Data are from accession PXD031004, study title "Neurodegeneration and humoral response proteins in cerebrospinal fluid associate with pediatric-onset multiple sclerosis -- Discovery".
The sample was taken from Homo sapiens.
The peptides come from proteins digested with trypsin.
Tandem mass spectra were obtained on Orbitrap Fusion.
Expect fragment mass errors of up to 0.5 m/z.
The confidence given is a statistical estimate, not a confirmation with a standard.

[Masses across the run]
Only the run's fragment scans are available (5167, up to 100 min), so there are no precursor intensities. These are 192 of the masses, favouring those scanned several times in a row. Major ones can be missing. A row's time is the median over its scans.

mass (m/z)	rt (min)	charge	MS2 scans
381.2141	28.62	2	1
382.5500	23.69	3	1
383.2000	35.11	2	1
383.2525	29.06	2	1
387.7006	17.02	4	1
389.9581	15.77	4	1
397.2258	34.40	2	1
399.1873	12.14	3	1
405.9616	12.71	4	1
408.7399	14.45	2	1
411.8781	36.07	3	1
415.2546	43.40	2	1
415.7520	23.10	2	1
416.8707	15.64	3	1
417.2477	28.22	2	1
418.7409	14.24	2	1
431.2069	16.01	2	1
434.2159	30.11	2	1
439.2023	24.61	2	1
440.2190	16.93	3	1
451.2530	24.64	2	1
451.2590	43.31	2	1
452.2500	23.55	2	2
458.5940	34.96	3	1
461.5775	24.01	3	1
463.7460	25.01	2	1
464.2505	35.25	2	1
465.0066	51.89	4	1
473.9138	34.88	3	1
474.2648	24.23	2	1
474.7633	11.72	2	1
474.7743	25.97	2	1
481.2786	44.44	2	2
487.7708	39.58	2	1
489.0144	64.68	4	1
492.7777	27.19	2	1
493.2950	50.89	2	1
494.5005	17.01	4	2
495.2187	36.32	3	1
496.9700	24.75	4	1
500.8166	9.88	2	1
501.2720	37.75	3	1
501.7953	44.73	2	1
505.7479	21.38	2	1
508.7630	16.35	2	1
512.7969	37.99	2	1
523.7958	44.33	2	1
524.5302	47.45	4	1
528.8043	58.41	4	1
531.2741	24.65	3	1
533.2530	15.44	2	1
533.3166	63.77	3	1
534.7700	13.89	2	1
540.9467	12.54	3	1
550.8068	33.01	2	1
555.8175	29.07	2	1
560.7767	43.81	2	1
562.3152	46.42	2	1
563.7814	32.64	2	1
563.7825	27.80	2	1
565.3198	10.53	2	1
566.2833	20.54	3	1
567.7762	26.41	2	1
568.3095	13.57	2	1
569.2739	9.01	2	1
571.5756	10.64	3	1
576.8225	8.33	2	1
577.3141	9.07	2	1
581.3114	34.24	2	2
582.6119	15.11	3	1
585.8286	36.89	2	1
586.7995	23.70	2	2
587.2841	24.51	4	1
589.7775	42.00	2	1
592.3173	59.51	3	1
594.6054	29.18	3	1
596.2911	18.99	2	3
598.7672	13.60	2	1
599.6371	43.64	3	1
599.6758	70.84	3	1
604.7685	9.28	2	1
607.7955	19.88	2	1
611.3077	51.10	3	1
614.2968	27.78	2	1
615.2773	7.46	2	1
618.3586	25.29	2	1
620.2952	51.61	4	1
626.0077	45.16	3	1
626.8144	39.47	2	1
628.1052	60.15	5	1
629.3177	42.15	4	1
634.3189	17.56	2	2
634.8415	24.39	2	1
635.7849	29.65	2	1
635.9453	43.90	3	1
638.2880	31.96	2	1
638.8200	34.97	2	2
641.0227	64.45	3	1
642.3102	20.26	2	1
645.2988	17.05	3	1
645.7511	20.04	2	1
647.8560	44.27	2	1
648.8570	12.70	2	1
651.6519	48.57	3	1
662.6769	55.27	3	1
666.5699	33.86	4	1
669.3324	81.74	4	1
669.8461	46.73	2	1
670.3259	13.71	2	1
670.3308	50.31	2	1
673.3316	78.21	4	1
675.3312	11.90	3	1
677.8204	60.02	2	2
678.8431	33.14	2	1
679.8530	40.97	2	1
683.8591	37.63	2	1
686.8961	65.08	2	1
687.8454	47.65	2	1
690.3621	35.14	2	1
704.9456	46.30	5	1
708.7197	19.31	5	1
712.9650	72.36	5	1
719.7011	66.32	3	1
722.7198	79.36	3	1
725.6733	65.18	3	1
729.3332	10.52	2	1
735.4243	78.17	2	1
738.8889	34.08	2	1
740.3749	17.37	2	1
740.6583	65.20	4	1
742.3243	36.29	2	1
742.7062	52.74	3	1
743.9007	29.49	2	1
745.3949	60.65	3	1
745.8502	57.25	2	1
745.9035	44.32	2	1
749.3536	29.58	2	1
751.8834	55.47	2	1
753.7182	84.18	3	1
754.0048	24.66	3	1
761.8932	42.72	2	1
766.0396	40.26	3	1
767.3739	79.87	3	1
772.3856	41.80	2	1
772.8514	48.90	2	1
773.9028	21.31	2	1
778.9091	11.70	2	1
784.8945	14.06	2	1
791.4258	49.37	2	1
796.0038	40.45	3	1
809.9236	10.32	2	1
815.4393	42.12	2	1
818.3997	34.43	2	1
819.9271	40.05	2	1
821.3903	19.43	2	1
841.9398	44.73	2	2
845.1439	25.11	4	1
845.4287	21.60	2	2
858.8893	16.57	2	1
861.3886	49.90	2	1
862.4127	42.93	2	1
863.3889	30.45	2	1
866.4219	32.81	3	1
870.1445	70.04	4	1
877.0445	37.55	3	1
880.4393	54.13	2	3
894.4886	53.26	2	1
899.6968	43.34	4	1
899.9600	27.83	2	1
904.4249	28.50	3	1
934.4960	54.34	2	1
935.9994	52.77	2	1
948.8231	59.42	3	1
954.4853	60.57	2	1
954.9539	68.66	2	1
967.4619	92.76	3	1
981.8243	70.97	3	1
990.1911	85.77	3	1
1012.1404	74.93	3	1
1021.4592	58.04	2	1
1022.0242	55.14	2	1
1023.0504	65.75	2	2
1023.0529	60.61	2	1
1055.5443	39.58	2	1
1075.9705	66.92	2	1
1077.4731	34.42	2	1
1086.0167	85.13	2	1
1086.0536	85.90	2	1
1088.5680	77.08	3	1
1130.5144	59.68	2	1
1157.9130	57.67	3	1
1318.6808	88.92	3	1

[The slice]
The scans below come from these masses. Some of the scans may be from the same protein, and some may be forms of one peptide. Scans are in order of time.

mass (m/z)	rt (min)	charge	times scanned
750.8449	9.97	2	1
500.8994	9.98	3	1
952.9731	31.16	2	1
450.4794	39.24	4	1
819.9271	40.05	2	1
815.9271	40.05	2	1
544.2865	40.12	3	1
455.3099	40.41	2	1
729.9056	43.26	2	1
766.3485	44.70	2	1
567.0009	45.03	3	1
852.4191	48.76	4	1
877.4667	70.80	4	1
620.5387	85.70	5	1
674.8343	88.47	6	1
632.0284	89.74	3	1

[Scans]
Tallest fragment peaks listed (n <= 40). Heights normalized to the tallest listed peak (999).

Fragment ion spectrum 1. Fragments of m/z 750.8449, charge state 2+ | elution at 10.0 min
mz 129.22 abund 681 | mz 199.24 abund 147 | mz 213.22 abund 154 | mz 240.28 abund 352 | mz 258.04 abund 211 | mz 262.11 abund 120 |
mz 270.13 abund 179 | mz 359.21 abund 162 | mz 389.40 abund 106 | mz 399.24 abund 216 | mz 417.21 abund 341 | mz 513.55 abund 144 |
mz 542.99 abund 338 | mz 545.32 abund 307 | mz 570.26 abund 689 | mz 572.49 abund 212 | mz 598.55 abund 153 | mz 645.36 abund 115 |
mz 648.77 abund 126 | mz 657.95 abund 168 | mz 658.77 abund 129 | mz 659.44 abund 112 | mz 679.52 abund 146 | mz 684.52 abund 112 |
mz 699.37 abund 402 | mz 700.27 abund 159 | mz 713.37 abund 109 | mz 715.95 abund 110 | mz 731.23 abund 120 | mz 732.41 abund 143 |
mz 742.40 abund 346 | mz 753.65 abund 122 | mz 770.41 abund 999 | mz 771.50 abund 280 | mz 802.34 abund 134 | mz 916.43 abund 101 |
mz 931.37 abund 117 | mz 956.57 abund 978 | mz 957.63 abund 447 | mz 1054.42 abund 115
Peak labels:
y2 262.11
y6 570.26
y7 699.37
y8 770.41
y9 956.57
y10^2+ 542.99
y12^2+ 657.95
b4 417.21
b5 545.32
b7 802.34
b8 931.37
b3-H2O 270.13
b6-H2O 713.37
y3 or b4-H2O 399.24
y7 M+1 700.27
y8 M+1 771.50
y9 M+1 957.63
Suggested sequence: ADTEKWAEGGGHSR
Chance of being right: 99%
From: Secretogranin-1 (CHGB, P05060)

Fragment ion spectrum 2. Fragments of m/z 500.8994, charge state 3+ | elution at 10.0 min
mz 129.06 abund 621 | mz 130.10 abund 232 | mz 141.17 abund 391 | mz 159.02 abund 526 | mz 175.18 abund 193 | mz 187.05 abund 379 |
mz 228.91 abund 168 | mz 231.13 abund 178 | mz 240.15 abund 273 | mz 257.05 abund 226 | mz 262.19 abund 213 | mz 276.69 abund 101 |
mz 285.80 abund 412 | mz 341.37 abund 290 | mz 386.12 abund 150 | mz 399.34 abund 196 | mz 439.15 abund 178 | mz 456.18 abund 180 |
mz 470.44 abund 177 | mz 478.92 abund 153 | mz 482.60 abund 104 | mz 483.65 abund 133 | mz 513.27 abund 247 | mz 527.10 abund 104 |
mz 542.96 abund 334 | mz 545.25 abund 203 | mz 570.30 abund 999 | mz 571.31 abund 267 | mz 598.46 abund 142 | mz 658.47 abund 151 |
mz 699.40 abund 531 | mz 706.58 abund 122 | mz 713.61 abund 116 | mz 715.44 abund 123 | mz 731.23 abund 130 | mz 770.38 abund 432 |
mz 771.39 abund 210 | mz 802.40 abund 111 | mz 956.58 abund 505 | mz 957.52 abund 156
Same neutral mass as scan 1, at another charge and at about the same time. Recurring here: scan 1's b5, b7, y2, y6, y7, y8, y9 and y10^2+.
Peak labels:
y1 175.18
y2 262.19
y4 456.18
y4^2+ 228.91
y5 513.27
y6 570.30
y6^2+ 285.80
y7 699.40
y8 770.38
y8^2+ 386.12
y9 956.58
y9^2+ 478.92
y10^2+ 542.96
y13^2+ 715.44
b2 187.05
b5 545.25
b6 731.23
b7 802.40
y7-H2O^2+ 341.37
y11-H2O^2+ 598.46
y13-H2O^2+ 706.58
y12^3+ or y4-NH3 439.15
Imm-W 159.02
y6 M+1 571.31
y8 M+1 771.39
y9 M+1 957.52
Suggested sequence: ADTEKWAEGGGHSR
Chance of being right: 99%
From: Secretogranin-1 (CHGB, P05060)

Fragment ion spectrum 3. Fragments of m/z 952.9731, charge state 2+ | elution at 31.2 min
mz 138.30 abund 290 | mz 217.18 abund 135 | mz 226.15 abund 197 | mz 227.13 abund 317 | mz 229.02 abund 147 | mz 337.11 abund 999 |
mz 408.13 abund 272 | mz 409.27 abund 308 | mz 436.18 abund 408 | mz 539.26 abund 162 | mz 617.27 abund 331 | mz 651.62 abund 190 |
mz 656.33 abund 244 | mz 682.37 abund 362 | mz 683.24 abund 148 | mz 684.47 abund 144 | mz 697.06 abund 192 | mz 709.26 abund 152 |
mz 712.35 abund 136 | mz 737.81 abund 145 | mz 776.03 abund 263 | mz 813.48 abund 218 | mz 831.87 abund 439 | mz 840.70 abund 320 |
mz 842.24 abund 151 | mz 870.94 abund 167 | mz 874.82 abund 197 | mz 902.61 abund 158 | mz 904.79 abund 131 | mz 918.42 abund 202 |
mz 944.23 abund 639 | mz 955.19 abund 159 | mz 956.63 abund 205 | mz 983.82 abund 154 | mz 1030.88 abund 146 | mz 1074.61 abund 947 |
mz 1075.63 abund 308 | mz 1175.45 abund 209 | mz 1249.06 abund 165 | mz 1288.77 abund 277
Peak labels: -
Suggested sequence: no peptide assigned

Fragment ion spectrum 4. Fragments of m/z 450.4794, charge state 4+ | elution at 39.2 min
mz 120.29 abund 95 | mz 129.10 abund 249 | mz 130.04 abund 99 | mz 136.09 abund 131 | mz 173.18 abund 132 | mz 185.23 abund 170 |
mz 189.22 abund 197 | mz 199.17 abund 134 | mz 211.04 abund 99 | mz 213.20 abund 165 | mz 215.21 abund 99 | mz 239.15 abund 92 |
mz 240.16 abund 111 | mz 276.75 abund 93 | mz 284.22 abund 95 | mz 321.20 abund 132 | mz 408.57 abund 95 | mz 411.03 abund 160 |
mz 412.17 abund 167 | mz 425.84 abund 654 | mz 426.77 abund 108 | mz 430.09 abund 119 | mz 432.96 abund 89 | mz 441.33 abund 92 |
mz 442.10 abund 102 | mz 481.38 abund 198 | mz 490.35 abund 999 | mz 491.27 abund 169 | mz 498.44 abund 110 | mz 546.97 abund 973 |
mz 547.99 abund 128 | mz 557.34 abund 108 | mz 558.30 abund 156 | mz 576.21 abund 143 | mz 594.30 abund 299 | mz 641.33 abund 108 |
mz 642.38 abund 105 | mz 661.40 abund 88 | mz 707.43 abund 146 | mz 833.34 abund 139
Peak labels:
y8^2+ 490.35
y9^2+ 546.97
b6 594.30
b7 707.43
b8^2+ 411.03
y4-H2O 557.34
b6-H2O 576.21
y7^2+ or y11-H2O^3+ 425.84
y7-NH3 or b15-H2O^2+ 833.34
Suggested sequence: KCSTSSLLEACTFRRP
Chance of being right: 90%
From: Serotransferrin (TF, P02787)

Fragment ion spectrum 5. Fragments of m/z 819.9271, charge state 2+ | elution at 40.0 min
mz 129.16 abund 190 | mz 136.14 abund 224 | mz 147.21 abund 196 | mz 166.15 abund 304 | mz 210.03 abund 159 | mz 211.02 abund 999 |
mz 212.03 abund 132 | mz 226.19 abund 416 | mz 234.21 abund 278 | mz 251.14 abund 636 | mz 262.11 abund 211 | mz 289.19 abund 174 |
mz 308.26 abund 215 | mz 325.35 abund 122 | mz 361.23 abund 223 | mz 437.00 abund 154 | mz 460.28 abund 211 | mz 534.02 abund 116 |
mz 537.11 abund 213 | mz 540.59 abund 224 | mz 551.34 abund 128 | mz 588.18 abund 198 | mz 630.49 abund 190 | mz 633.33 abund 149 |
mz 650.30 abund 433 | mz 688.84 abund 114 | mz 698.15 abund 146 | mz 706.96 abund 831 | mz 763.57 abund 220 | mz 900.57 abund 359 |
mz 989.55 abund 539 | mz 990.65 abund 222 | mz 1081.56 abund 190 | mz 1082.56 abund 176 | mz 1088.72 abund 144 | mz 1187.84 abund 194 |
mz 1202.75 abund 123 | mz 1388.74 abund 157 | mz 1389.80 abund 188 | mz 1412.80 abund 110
Peak labels:
y1 147.21
y2 262.11
y3 361.23
y4 460.28
y6 630.49
y9 989.55
y10 1088.72
y11 1202.75
y13 1388.74
y14^2+ 763.57
b2 251.14
b3 308.26
b5 551.34
b6 650.30
y1-H2O 129.16
b6-NH3 633.33
y9 M+1 990.65
Suggested sequence: IHGQ[Deamidated]NVPFDAVVVDK
Chance of being right: 95%
From: Calsyntenin-1 (CLSTN1, O94985)

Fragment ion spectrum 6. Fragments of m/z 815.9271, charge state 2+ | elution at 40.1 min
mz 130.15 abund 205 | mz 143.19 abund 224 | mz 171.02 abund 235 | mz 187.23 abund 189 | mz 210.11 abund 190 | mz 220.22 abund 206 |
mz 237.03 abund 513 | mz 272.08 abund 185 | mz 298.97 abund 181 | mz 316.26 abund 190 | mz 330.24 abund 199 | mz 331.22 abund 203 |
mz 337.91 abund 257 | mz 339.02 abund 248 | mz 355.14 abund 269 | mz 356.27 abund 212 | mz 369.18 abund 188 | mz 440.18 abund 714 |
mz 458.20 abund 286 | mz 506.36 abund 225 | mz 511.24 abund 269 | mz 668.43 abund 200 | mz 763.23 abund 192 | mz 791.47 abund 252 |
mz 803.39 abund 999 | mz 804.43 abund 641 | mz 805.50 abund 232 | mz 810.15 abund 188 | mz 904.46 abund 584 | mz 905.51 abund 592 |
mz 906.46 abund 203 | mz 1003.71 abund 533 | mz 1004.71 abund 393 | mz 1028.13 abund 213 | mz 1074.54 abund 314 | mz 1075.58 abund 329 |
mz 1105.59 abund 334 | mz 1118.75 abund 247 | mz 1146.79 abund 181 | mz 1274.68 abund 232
Peak labels:
y4 506.36
y7 803.39
y8 904.46
y9 1003.71
y10 1074.54
y12 1274.68
b2 171.02
a2 143.19
a5 458.20
y7 M+1 804.43
y9 M+1 1004.71
Suggested sequence: AVSVEAAVTPAEPYAR
Chance of being right: 90%
From: Transmembrane protein 132A (TMEM132A, Q24JP5)

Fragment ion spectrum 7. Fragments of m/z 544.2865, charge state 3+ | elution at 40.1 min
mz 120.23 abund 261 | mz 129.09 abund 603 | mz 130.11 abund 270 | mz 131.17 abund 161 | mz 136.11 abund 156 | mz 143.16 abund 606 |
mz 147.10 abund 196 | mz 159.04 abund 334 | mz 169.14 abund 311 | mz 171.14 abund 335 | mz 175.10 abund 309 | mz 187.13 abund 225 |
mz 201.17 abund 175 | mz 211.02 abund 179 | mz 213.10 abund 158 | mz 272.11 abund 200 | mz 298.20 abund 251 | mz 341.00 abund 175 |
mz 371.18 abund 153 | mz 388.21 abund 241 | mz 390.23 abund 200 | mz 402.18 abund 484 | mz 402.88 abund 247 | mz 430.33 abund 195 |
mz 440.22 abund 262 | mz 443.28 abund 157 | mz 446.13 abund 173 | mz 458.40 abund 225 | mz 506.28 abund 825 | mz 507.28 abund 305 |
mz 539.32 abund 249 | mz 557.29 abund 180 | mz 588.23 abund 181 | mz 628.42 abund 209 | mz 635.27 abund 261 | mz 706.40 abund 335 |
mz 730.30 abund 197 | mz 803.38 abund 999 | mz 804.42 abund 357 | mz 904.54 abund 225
The same neutral mass as scan 6, in a different charge state and at about the same time. Shared peaks include that scan's b2, y4, y7 and y8.
Peak labels:
y1 175.10
y4 506.28
y5 635.27
y6 706.40
y7 803.38
y7^2+ 402.18
y8 904.54
b2 171.14
b6 557.29
b7 628.42
b6-H2O 539.32
a2 143.16
Imm-Y 136.11
y4 M+1 507.28
y7 M+1 804.42
Suggested sequence: AVSVEAAVTPAEPYAR
Chance of being right: 99%
From: Transmembrane protein 132A (TMEM132A, Q24JP5)

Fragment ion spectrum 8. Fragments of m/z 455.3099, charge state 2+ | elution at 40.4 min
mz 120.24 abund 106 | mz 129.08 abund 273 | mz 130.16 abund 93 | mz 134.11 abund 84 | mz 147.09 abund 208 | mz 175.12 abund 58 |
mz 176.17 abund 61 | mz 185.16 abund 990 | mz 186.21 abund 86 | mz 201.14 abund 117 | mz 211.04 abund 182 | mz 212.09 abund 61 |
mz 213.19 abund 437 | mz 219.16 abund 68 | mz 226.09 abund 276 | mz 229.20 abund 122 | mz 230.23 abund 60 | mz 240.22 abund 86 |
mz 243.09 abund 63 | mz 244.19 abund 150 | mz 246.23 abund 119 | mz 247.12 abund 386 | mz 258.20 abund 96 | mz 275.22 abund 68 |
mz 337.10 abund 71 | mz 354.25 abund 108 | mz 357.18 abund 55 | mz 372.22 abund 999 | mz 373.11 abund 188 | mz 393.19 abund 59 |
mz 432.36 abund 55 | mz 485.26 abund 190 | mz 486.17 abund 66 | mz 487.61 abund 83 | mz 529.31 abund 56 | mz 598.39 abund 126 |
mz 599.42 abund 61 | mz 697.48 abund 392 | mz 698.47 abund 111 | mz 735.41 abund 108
Peak labels:
y1 147.09
y2 275.22
y3 372.22
y4 485.26
y4^2+ 243.09
y5 598.39
y6 697.48
b2 213.19
y1-H2O 129.08
y2-NH3 258.20
y3-H2O 354.25
a2 185.16
y3 M+1 373.11
y4 M+1 486.17
y5 M+1 599.42
y6 M+1 698.47
Suggested sequence: VIVLLPQK
Chance of being right: 99%
From: Reelin (RELN, P78509)

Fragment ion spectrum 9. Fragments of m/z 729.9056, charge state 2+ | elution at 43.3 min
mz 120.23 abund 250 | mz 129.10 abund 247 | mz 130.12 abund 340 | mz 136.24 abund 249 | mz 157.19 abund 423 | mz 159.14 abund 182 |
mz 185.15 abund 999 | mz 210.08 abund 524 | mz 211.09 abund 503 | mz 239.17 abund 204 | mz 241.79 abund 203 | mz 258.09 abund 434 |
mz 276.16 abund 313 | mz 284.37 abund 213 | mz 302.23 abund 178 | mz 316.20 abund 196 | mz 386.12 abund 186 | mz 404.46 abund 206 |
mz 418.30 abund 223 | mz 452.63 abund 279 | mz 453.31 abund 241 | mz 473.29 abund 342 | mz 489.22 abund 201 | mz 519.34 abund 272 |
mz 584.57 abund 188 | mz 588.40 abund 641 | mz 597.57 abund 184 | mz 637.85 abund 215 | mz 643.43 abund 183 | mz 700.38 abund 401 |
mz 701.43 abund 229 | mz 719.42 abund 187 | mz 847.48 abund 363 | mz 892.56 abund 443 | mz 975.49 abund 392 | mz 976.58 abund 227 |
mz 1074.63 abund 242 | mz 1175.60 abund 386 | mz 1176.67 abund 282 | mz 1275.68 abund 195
Peak labels:
y2 276.16
y4 519.34
y8 975.49
y9 1074.63
y10 1175.60
y10^2+ 588.40
y11^2+ 637.85
b2 185.15
b3 284.37
y1-H2O 129.10
y1-NH3 130.12
a2 157.19
y8 M+1 976.58
y10 M+1 1176.67
Suggested sequence: ALVTVDEVLKDEK
Chance of being right: 99%
From: WAP, Kazal, immunoglobulin, Kunitz and NTR domain-containing protein 2 (WFIKKN2, Q8TEU8)

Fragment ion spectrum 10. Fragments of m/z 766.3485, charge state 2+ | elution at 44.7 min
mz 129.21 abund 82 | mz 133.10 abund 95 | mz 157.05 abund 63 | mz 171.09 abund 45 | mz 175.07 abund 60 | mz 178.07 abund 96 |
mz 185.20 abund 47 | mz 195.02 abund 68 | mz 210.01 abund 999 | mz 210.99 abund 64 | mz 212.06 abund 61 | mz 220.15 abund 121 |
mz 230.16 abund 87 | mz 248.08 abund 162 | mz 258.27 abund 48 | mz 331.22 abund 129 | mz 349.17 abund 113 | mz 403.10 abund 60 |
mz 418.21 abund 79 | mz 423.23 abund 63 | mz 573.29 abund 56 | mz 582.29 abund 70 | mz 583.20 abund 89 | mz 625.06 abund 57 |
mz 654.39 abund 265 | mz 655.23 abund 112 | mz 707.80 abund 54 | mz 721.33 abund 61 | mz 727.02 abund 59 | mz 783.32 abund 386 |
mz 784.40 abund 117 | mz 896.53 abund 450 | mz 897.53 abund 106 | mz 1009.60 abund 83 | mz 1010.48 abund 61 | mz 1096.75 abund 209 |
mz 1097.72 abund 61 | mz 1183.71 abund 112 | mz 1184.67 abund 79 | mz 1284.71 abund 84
Peak labels:
y1 175.07
y3 423.23
y4 583.20
y5 654.39
y6 783.32
y7 896.53
y8 1009.60
y9 1096.75
y10 1183.71
y11 1284.71
b2 248.08
b3 349.17
b2-H2O 230.16
b3-H2O 331.22
b4-H2O 418.21
a1 133.10
a2 220.15
y5 M+1 655.23
y6 M+1 784.40
y7 M+1 897.53
y8 M+1 1010.48
y9 M+1 1097.72
y10 M+1 1184.67
Suggested sequence: C[Carbamidomethyl]STSSLLEAC[Carbamidomethyl]TFR
Chance of being right: 99%
From: Serotransferrin (TF, P02787)

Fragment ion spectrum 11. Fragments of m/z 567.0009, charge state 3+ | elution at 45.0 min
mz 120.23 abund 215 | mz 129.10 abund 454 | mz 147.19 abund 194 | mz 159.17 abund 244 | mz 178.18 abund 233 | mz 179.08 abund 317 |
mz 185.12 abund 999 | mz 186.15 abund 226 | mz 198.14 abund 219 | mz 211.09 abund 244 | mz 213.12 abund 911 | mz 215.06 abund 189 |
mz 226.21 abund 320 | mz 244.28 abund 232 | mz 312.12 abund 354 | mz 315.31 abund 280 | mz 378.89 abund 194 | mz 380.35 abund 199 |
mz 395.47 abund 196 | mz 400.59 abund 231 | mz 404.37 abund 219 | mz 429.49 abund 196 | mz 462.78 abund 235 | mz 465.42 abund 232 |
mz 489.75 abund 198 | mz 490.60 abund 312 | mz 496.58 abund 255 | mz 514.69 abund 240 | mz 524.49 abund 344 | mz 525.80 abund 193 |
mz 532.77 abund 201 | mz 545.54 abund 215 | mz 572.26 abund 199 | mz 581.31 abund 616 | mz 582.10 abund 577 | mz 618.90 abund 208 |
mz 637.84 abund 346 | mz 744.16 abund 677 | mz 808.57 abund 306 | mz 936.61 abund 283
Relative to scan 8, the neutral mass is about 789.38 Da heavier. Shared peaks include scan 8's b2. Moved by the same mass, divided by the ion's charge: scan 8's y1 to 936.61 (y8 here), y4^2+ to 637.84 (y11^2+ here).
Peak labels:
y7 808.57
y8 936.61
y9^2+ 532.77
y10^2+ 581.31
y11^2+ 637.84
y13^2+ 744.16
b2 213.12
b3 312.12
a2 185.12
y13^3+ or b9^2+ 496.58
Imm-W 159.17
Suggested sequence: VIVLLPQKTWSSATR
Chance of being right: 99%
From: Reelin (RELN, P78509)

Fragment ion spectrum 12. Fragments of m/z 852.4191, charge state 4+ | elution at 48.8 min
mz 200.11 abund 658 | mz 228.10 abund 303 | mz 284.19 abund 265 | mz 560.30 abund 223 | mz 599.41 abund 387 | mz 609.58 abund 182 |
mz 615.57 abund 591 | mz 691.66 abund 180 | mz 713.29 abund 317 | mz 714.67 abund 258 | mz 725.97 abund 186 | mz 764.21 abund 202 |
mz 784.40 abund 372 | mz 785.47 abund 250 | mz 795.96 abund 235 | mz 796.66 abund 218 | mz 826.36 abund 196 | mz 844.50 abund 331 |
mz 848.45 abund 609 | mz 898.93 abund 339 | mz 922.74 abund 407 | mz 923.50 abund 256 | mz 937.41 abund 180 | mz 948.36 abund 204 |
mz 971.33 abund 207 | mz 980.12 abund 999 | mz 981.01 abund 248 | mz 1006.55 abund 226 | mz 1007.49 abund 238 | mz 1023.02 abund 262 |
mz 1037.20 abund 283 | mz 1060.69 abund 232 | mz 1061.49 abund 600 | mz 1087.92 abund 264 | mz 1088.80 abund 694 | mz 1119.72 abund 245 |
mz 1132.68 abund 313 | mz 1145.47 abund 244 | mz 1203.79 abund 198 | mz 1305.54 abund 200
Peak labels:
y6 713.29
y7 784.40
y16^2+ 922.74
y16^3+ 615.57
y17^2+ 980.12
y18^3+ 691.66
y19^2+ 1087.92
y19^3+ 725.97
y22^3+ 844.50
y27^3+ 1060.69
b2 228.10
b6 714.67
b8 1006.55
b9 1119.72
b9^2+ 560.30
a2 200.11
y5 or b5 599.41
y23^3+ or b23^3+ 898.93
b25^3+ or y17-H2O^2+ 971.33
Suggested sequence: NLNEKDYELLCLDGTRKPVEEYANCHLAR
Chance of being right: 99%
From: Serotransferrin (TF, P02787)

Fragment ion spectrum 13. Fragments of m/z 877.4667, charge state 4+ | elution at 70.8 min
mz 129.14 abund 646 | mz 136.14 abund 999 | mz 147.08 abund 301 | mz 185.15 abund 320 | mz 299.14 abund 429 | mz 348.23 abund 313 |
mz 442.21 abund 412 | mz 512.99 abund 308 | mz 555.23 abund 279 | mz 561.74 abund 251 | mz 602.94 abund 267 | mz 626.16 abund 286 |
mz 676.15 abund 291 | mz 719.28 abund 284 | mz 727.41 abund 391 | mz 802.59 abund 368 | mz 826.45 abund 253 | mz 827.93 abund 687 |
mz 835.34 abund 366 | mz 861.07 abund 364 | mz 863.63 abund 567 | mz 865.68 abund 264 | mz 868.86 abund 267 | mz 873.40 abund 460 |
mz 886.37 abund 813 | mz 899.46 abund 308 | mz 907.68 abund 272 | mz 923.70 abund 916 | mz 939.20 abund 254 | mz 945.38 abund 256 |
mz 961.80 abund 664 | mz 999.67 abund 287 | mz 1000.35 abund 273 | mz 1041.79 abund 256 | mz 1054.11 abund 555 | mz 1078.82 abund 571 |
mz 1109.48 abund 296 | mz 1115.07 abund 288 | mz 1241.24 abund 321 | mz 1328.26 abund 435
Peak labels:
y1 147.08
y6 727.41
y8 899.46
y19^2+ 1078.82
y19^3+ 719.28
y22^2+ 1241.24
y22^3+ 827.93
y24^2+ 1328.26
y25^3+ 923.70
y27^3+ 999.67
y28^3+ 1054.11
b2 185.15
b3 348.23
b5 626.16
y1-H2O 129.14
Imm-Y 136.14
Suggested sequence: ALYYDLISSPDIHGTYKELLDTVTAPQKNLK
Chance of being right: 90%
From: Pigment epithelium-derived factor (SERPINF1, P36955)

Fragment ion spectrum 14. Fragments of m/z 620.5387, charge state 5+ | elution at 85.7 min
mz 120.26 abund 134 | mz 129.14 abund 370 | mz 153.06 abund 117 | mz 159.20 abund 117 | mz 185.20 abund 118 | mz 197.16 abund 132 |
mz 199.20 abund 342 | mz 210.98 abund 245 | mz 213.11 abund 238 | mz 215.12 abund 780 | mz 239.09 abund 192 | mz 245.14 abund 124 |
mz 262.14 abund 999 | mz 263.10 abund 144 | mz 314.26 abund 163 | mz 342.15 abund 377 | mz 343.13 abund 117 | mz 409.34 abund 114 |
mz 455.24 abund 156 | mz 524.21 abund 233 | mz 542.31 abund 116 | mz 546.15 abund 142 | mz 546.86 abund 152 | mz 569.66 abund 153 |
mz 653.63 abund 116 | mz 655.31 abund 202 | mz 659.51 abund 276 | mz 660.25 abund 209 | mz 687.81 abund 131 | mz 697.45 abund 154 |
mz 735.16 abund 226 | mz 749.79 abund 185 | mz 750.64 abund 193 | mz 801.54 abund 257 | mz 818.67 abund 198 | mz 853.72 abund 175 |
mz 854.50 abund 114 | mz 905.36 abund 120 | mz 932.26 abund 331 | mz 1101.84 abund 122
Peak labels:
y2 262.14
y4 524.21
y13^2+ 818.67
y13^3+ 546.15
y14^3+ 569.66
y16^2+ 932.26
y17^3+ 659.51
y19^2+ 1101.84
b4 455.24
y2-NH3 245.14
a2 215.12
b19^3+ or b13-H2O^2+ 687.81
b20^3+ or y12^2+ 749.79
Imm-F 120.26
Imm-W 159.20
Suggested sequence: EIPDEISILLLGVAHFKGQWVTKFDSR
Chance of being right: 90%
From: Pigment epithelium-derived factor (SERPINF1, P36955)

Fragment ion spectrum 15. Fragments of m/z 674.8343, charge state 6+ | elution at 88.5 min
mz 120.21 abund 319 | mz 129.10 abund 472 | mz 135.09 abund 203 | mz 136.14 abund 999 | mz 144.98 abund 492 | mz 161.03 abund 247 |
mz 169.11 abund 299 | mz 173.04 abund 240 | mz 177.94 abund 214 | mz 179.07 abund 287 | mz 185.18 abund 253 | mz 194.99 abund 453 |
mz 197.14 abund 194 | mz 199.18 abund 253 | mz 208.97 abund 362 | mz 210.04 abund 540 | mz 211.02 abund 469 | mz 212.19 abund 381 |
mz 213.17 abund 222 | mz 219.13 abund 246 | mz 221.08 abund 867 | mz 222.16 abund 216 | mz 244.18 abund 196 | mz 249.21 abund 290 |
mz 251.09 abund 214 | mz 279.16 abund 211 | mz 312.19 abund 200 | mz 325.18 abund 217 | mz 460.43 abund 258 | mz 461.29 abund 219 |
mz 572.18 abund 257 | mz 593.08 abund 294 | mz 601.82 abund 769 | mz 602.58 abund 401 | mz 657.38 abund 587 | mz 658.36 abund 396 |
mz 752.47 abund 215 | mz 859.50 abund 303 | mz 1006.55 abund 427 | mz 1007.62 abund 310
Peak labels:
y7 859.50
y8 1006.55
y10^2+ 601.82
b2 249.21
a2 221.08
Imm-F 120.21
Imm-Y 136.14
y8 M+1 1007.62
Suggested sequence: TFPNLYTLATGLYPESHGIVGNSMYDPVFDATFHLR
Chance of being right: 90%
From: Autotaxin (ENPP2, Q13822)

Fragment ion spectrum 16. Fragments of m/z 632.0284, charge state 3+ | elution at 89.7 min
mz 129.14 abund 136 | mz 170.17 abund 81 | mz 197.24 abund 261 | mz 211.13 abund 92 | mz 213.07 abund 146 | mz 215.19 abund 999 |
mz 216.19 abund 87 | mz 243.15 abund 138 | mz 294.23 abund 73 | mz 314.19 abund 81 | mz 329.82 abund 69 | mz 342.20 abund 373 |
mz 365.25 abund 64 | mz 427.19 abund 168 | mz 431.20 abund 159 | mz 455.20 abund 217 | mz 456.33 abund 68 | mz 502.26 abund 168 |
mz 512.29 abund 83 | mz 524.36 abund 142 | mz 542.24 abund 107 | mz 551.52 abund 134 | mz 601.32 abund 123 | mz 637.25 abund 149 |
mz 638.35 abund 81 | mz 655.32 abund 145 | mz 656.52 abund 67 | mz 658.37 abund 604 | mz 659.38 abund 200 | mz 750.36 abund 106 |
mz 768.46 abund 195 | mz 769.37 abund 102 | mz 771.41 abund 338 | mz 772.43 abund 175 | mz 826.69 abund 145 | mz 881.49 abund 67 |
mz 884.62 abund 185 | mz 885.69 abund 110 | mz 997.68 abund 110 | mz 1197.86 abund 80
Peak labels:
y2 294.23
y3 431.20
y4 502.26
y5 601.32
y6 658.37
y6^2+ 329.82
y7 771.41
y8 884.62
y9 997.68
y11 1197.86
y15^2+ 826.69
y15^3+ 551.52
b2 243.15
b4 455.20
y1-H2O 129.14
y10-NH3^3+ 365.25
a2 215.19
a4 427.19
b4 M+1 456.33
y6 M+1 659.38
y7 M+1 772.43
y8 M+1 885.69
Suggested sequence: EIPDEISILLLGVAHFK
Chance of being right: 99%
From: Pigment epithelium-derived factor (SERPINF1, P36955)

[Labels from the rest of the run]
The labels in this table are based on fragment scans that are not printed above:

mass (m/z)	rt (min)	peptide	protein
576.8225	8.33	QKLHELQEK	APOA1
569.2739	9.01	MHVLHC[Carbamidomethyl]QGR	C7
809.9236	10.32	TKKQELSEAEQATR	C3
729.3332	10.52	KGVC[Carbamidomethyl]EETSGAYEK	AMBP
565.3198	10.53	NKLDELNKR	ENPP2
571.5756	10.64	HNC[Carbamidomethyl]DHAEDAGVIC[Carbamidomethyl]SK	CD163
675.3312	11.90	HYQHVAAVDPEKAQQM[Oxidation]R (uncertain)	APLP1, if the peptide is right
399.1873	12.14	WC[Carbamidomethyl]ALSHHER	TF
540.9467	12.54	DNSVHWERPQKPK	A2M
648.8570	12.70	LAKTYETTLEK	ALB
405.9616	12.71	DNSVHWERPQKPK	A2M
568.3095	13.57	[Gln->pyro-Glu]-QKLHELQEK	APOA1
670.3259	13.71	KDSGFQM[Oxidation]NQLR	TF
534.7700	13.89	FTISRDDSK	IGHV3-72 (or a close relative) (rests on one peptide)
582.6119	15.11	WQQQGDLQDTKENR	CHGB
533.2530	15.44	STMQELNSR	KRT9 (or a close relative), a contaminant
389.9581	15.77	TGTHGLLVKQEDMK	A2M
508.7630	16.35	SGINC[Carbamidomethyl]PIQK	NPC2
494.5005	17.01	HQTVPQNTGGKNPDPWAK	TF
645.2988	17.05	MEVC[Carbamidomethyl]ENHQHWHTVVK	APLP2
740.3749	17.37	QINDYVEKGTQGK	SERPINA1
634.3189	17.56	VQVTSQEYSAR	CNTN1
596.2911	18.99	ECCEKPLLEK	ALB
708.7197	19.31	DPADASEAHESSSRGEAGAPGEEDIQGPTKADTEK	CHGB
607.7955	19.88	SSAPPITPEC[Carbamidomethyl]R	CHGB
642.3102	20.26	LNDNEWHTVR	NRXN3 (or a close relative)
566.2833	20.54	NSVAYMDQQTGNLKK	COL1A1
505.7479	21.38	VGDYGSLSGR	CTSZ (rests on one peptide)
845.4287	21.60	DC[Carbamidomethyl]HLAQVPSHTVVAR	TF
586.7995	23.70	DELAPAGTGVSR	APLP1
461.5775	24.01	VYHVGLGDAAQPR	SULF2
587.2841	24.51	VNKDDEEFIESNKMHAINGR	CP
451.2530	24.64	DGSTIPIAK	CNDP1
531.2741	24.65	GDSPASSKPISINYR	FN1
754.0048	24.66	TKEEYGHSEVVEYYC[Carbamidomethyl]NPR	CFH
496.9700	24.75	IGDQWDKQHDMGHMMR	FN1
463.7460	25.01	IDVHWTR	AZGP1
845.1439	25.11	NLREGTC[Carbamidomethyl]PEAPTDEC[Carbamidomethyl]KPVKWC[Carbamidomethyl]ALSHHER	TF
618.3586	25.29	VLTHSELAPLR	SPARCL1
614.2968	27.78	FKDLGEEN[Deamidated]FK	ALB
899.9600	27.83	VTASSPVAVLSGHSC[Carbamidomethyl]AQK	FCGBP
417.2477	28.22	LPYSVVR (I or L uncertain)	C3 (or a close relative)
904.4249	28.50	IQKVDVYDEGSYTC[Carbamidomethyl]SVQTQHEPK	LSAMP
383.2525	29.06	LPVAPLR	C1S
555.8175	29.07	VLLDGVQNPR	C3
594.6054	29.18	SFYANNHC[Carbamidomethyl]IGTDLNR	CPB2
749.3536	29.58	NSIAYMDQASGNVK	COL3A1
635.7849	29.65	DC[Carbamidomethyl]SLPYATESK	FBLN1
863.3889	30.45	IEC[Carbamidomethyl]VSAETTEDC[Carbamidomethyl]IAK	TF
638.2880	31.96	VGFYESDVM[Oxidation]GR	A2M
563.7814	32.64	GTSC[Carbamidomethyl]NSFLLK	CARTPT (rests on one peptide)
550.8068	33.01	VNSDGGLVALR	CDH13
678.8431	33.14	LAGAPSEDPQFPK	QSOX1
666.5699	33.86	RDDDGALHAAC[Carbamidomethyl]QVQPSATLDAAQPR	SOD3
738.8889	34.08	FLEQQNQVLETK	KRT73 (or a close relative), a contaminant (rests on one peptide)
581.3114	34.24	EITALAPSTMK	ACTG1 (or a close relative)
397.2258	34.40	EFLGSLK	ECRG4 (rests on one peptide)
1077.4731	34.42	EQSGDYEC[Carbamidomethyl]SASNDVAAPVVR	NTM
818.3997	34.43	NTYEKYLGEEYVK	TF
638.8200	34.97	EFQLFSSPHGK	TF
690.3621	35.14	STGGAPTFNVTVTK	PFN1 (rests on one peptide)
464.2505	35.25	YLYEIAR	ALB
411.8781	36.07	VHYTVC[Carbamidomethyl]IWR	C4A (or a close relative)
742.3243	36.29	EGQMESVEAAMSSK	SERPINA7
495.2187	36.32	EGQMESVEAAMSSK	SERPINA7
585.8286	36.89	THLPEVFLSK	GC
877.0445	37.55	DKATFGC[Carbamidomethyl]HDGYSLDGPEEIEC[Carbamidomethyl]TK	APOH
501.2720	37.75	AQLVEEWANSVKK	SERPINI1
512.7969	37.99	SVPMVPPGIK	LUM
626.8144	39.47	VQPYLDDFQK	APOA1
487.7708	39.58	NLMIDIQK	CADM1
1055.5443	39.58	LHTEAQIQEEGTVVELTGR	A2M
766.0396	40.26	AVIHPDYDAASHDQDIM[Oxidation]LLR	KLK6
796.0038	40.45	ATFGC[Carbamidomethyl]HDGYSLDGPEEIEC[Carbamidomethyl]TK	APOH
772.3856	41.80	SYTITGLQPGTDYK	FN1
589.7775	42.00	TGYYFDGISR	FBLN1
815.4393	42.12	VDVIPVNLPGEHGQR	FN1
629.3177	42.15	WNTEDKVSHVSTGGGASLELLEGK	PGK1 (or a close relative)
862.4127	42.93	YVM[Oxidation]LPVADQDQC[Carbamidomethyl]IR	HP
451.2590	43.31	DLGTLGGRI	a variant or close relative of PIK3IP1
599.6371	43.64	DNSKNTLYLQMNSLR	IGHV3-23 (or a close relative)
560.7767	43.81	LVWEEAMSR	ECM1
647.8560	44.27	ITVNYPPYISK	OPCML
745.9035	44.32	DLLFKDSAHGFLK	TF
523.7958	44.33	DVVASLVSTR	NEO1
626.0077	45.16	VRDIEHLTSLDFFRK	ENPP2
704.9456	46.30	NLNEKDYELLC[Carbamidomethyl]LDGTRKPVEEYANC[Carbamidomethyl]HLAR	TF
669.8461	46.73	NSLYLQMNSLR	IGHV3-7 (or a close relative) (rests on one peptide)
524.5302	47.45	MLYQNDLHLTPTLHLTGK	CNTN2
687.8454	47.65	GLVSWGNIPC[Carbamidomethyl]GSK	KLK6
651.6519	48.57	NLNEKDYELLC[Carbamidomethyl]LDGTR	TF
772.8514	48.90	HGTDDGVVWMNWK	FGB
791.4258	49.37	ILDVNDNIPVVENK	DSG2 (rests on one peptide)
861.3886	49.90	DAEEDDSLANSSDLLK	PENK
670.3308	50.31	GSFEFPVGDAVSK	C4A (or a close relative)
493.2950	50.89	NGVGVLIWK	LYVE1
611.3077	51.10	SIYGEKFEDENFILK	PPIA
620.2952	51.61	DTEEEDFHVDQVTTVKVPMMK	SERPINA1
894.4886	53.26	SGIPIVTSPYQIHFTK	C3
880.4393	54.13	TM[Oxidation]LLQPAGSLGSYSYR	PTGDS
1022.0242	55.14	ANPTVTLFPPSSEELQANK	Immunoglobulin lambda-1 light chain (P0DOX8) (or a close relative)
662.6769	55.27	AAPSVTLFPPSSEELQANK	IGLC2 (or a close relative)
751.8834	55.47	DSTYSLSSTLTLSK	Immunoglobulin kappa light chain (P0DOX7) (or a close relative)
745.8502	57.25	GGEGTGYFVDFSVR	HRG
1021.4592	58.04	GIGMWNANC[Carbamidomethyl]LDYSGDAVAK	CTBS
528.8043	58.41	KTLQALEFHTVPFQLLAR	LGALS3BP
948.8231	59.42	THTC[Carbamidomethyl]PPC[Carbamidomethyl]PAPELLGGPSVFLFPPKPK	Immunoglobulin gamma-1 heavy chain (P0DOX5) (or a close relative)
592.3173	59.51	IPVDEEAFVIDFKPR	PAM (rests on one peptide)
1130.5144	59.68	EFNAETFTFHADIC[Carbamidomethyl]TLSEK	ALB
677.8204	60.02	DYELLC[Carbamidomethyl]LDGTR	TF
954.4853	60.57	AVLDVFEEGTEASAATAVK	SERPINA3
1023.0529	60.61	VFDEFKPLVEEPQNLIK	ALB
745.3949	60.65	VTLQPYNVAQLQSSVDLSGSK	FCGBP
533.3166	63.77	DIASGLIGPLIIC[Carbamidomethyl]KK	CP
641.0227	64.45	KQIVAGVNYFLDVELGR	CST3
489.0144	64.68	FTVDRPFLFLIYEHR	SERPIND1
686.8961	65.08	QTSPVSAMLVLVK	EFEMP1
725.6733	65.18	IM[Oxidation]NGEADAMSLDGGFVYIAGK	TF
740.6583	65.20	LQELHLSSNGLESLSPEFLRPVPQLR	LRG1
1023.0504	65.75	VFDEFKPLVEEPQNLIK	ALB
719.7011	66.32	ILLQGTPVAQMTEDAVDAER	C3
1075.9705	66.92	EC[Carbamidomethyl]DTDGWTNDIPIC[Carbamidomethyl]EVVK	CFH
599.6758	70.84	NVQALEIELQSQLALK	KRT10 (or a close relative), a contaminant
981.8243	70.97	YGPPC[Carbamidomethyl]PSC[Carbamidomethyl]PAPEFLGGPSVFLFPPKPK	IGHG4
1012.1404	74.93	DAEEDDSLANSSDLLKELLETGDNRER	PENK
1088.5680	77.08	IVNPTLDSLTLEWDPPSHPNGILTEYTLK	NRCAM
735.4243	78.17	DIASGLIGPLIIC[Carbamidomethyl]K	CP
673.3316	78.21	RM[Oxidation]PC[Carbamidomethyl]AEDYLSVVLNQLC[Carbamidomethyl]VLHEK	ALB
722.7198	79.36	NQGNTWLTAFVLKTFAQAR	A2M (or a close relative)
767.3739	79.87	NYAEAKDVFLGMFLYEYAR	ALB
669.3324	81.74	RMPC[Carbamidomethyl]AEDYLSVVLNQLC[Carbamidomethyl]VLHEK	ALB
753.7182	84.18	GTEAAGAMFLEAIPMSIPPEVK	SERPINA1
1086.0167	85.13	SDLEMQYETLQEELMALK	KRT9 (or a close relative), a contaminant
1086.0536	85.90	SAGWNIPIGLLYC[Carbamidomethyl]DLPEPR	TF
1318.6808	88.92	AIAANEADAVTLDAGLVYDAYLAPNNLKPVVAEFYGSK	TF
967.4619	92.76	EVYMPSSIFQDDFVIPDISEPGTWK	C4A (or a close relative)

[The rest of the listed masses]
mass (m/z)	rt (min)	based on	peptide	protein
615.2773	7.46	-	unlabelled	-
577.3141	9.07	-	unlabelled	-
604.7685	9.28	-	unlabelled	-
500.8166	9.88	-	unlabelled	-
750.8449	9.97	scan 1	ADTEKWAEGGGHSR	CHGB
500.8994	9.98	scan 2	ADTEKWAEGGGHSR	CHGB
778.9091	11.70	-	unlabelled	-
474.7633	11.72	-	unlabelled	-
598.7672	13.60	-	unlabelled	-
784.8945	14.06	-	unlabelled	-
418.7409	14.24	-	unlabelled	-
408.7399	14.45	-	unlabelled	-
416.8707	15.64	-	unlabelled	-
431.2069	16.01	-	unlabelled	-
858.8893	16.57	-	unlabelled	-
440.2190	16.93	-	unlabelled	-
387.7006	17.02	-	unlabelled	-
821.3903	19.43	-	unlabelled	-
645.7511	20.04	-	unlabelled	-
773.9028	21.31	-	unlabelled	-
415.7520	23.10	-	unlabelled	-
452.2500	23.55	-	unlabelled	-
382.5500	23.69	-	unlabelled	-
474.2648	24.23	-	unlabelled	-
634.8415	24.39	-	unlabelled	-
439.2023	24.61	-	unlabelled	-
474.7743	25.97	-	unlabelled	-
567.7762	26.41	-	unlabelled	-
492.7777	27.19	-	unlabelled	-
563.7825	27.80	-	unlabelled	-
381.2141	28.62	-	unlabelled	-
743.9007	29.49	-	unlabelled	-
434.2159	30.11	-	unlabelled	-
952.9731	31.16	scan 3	unlabelled	-
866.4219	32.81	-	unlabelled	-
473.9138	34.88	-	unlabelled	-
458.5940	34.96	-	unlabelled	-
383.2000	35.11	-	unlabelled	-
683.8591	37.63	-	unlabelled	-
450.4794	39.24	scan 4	KCSTSSLLEACTFRRP	TF
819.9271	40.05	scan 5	IHGQ[Deamidated]NVPFDAVVVDK	CLSTN1
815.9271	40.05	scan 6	AVSVEAAVTPAEPYAR	TMEM132A
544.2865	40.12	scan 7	AVSVEAAVTPAEPYAR	TMEM132A
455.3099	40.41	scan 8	VIVLLPQK	RELN
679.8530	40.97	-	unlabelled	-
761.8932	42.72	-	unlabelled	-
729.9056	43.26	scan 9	ALVTVDEVLKDEK	WFIKKN2
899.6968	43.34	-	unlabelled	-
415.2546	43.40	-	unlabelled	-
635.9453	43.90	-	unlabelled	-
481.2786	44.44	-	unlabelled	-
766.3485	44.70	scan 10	C[Carbamidomethyl]STSSLLEAC[Carbamidomethyl]TFR	TF
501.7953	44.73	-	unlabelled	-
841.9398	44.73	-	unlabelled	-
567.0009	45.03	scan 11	VIVLLPQKTWSSATR	RELN
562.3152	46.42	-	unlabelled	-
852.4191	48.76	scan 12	NLNEKDYELLCLDGTRKPVEEYANCHLAR	TF
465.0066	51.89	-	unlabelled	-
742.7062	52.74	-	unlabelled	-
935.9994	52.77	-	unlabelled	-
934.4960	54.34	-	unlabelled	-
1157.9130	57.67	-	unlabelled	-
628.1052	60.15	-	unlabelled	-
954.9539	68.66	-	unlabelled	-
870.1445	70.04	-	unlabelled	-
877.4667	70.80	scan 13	ALYYDLISSPDIHGTYKELLDTVTAPQKNLK	SERPINF1
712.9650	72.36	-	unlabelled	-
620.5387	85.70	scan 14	EIPDEISILLLGVAHFKGQWVTKFDSR	SERPINF1
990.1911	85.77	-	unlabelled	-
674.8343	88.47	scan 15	TFPNLYTLATGLYPESHGIVGNSMYDPVFDATFHLR	ENPP2
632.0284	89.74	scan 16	EIPDEISILLLGVAHFK	SERPINF1

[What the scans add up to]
- Scans 4, 10 and 12: 3 peptides of Serotransferrin (TF, P02787). These scans cover residues 572-600 and 683-698 of its 698 residues.
- Scans 8 and 11: 2 peptides of Reelin (RELN, P78509). These scans cover residues 994-1008 of its 3460 residues.
- Scans 13, 14 and 16: 3 peptides of Pigment epithelium-derived factor (SERPINF1, P36955). These scans cover residues 107-137 and 198-224 of its 418 residues.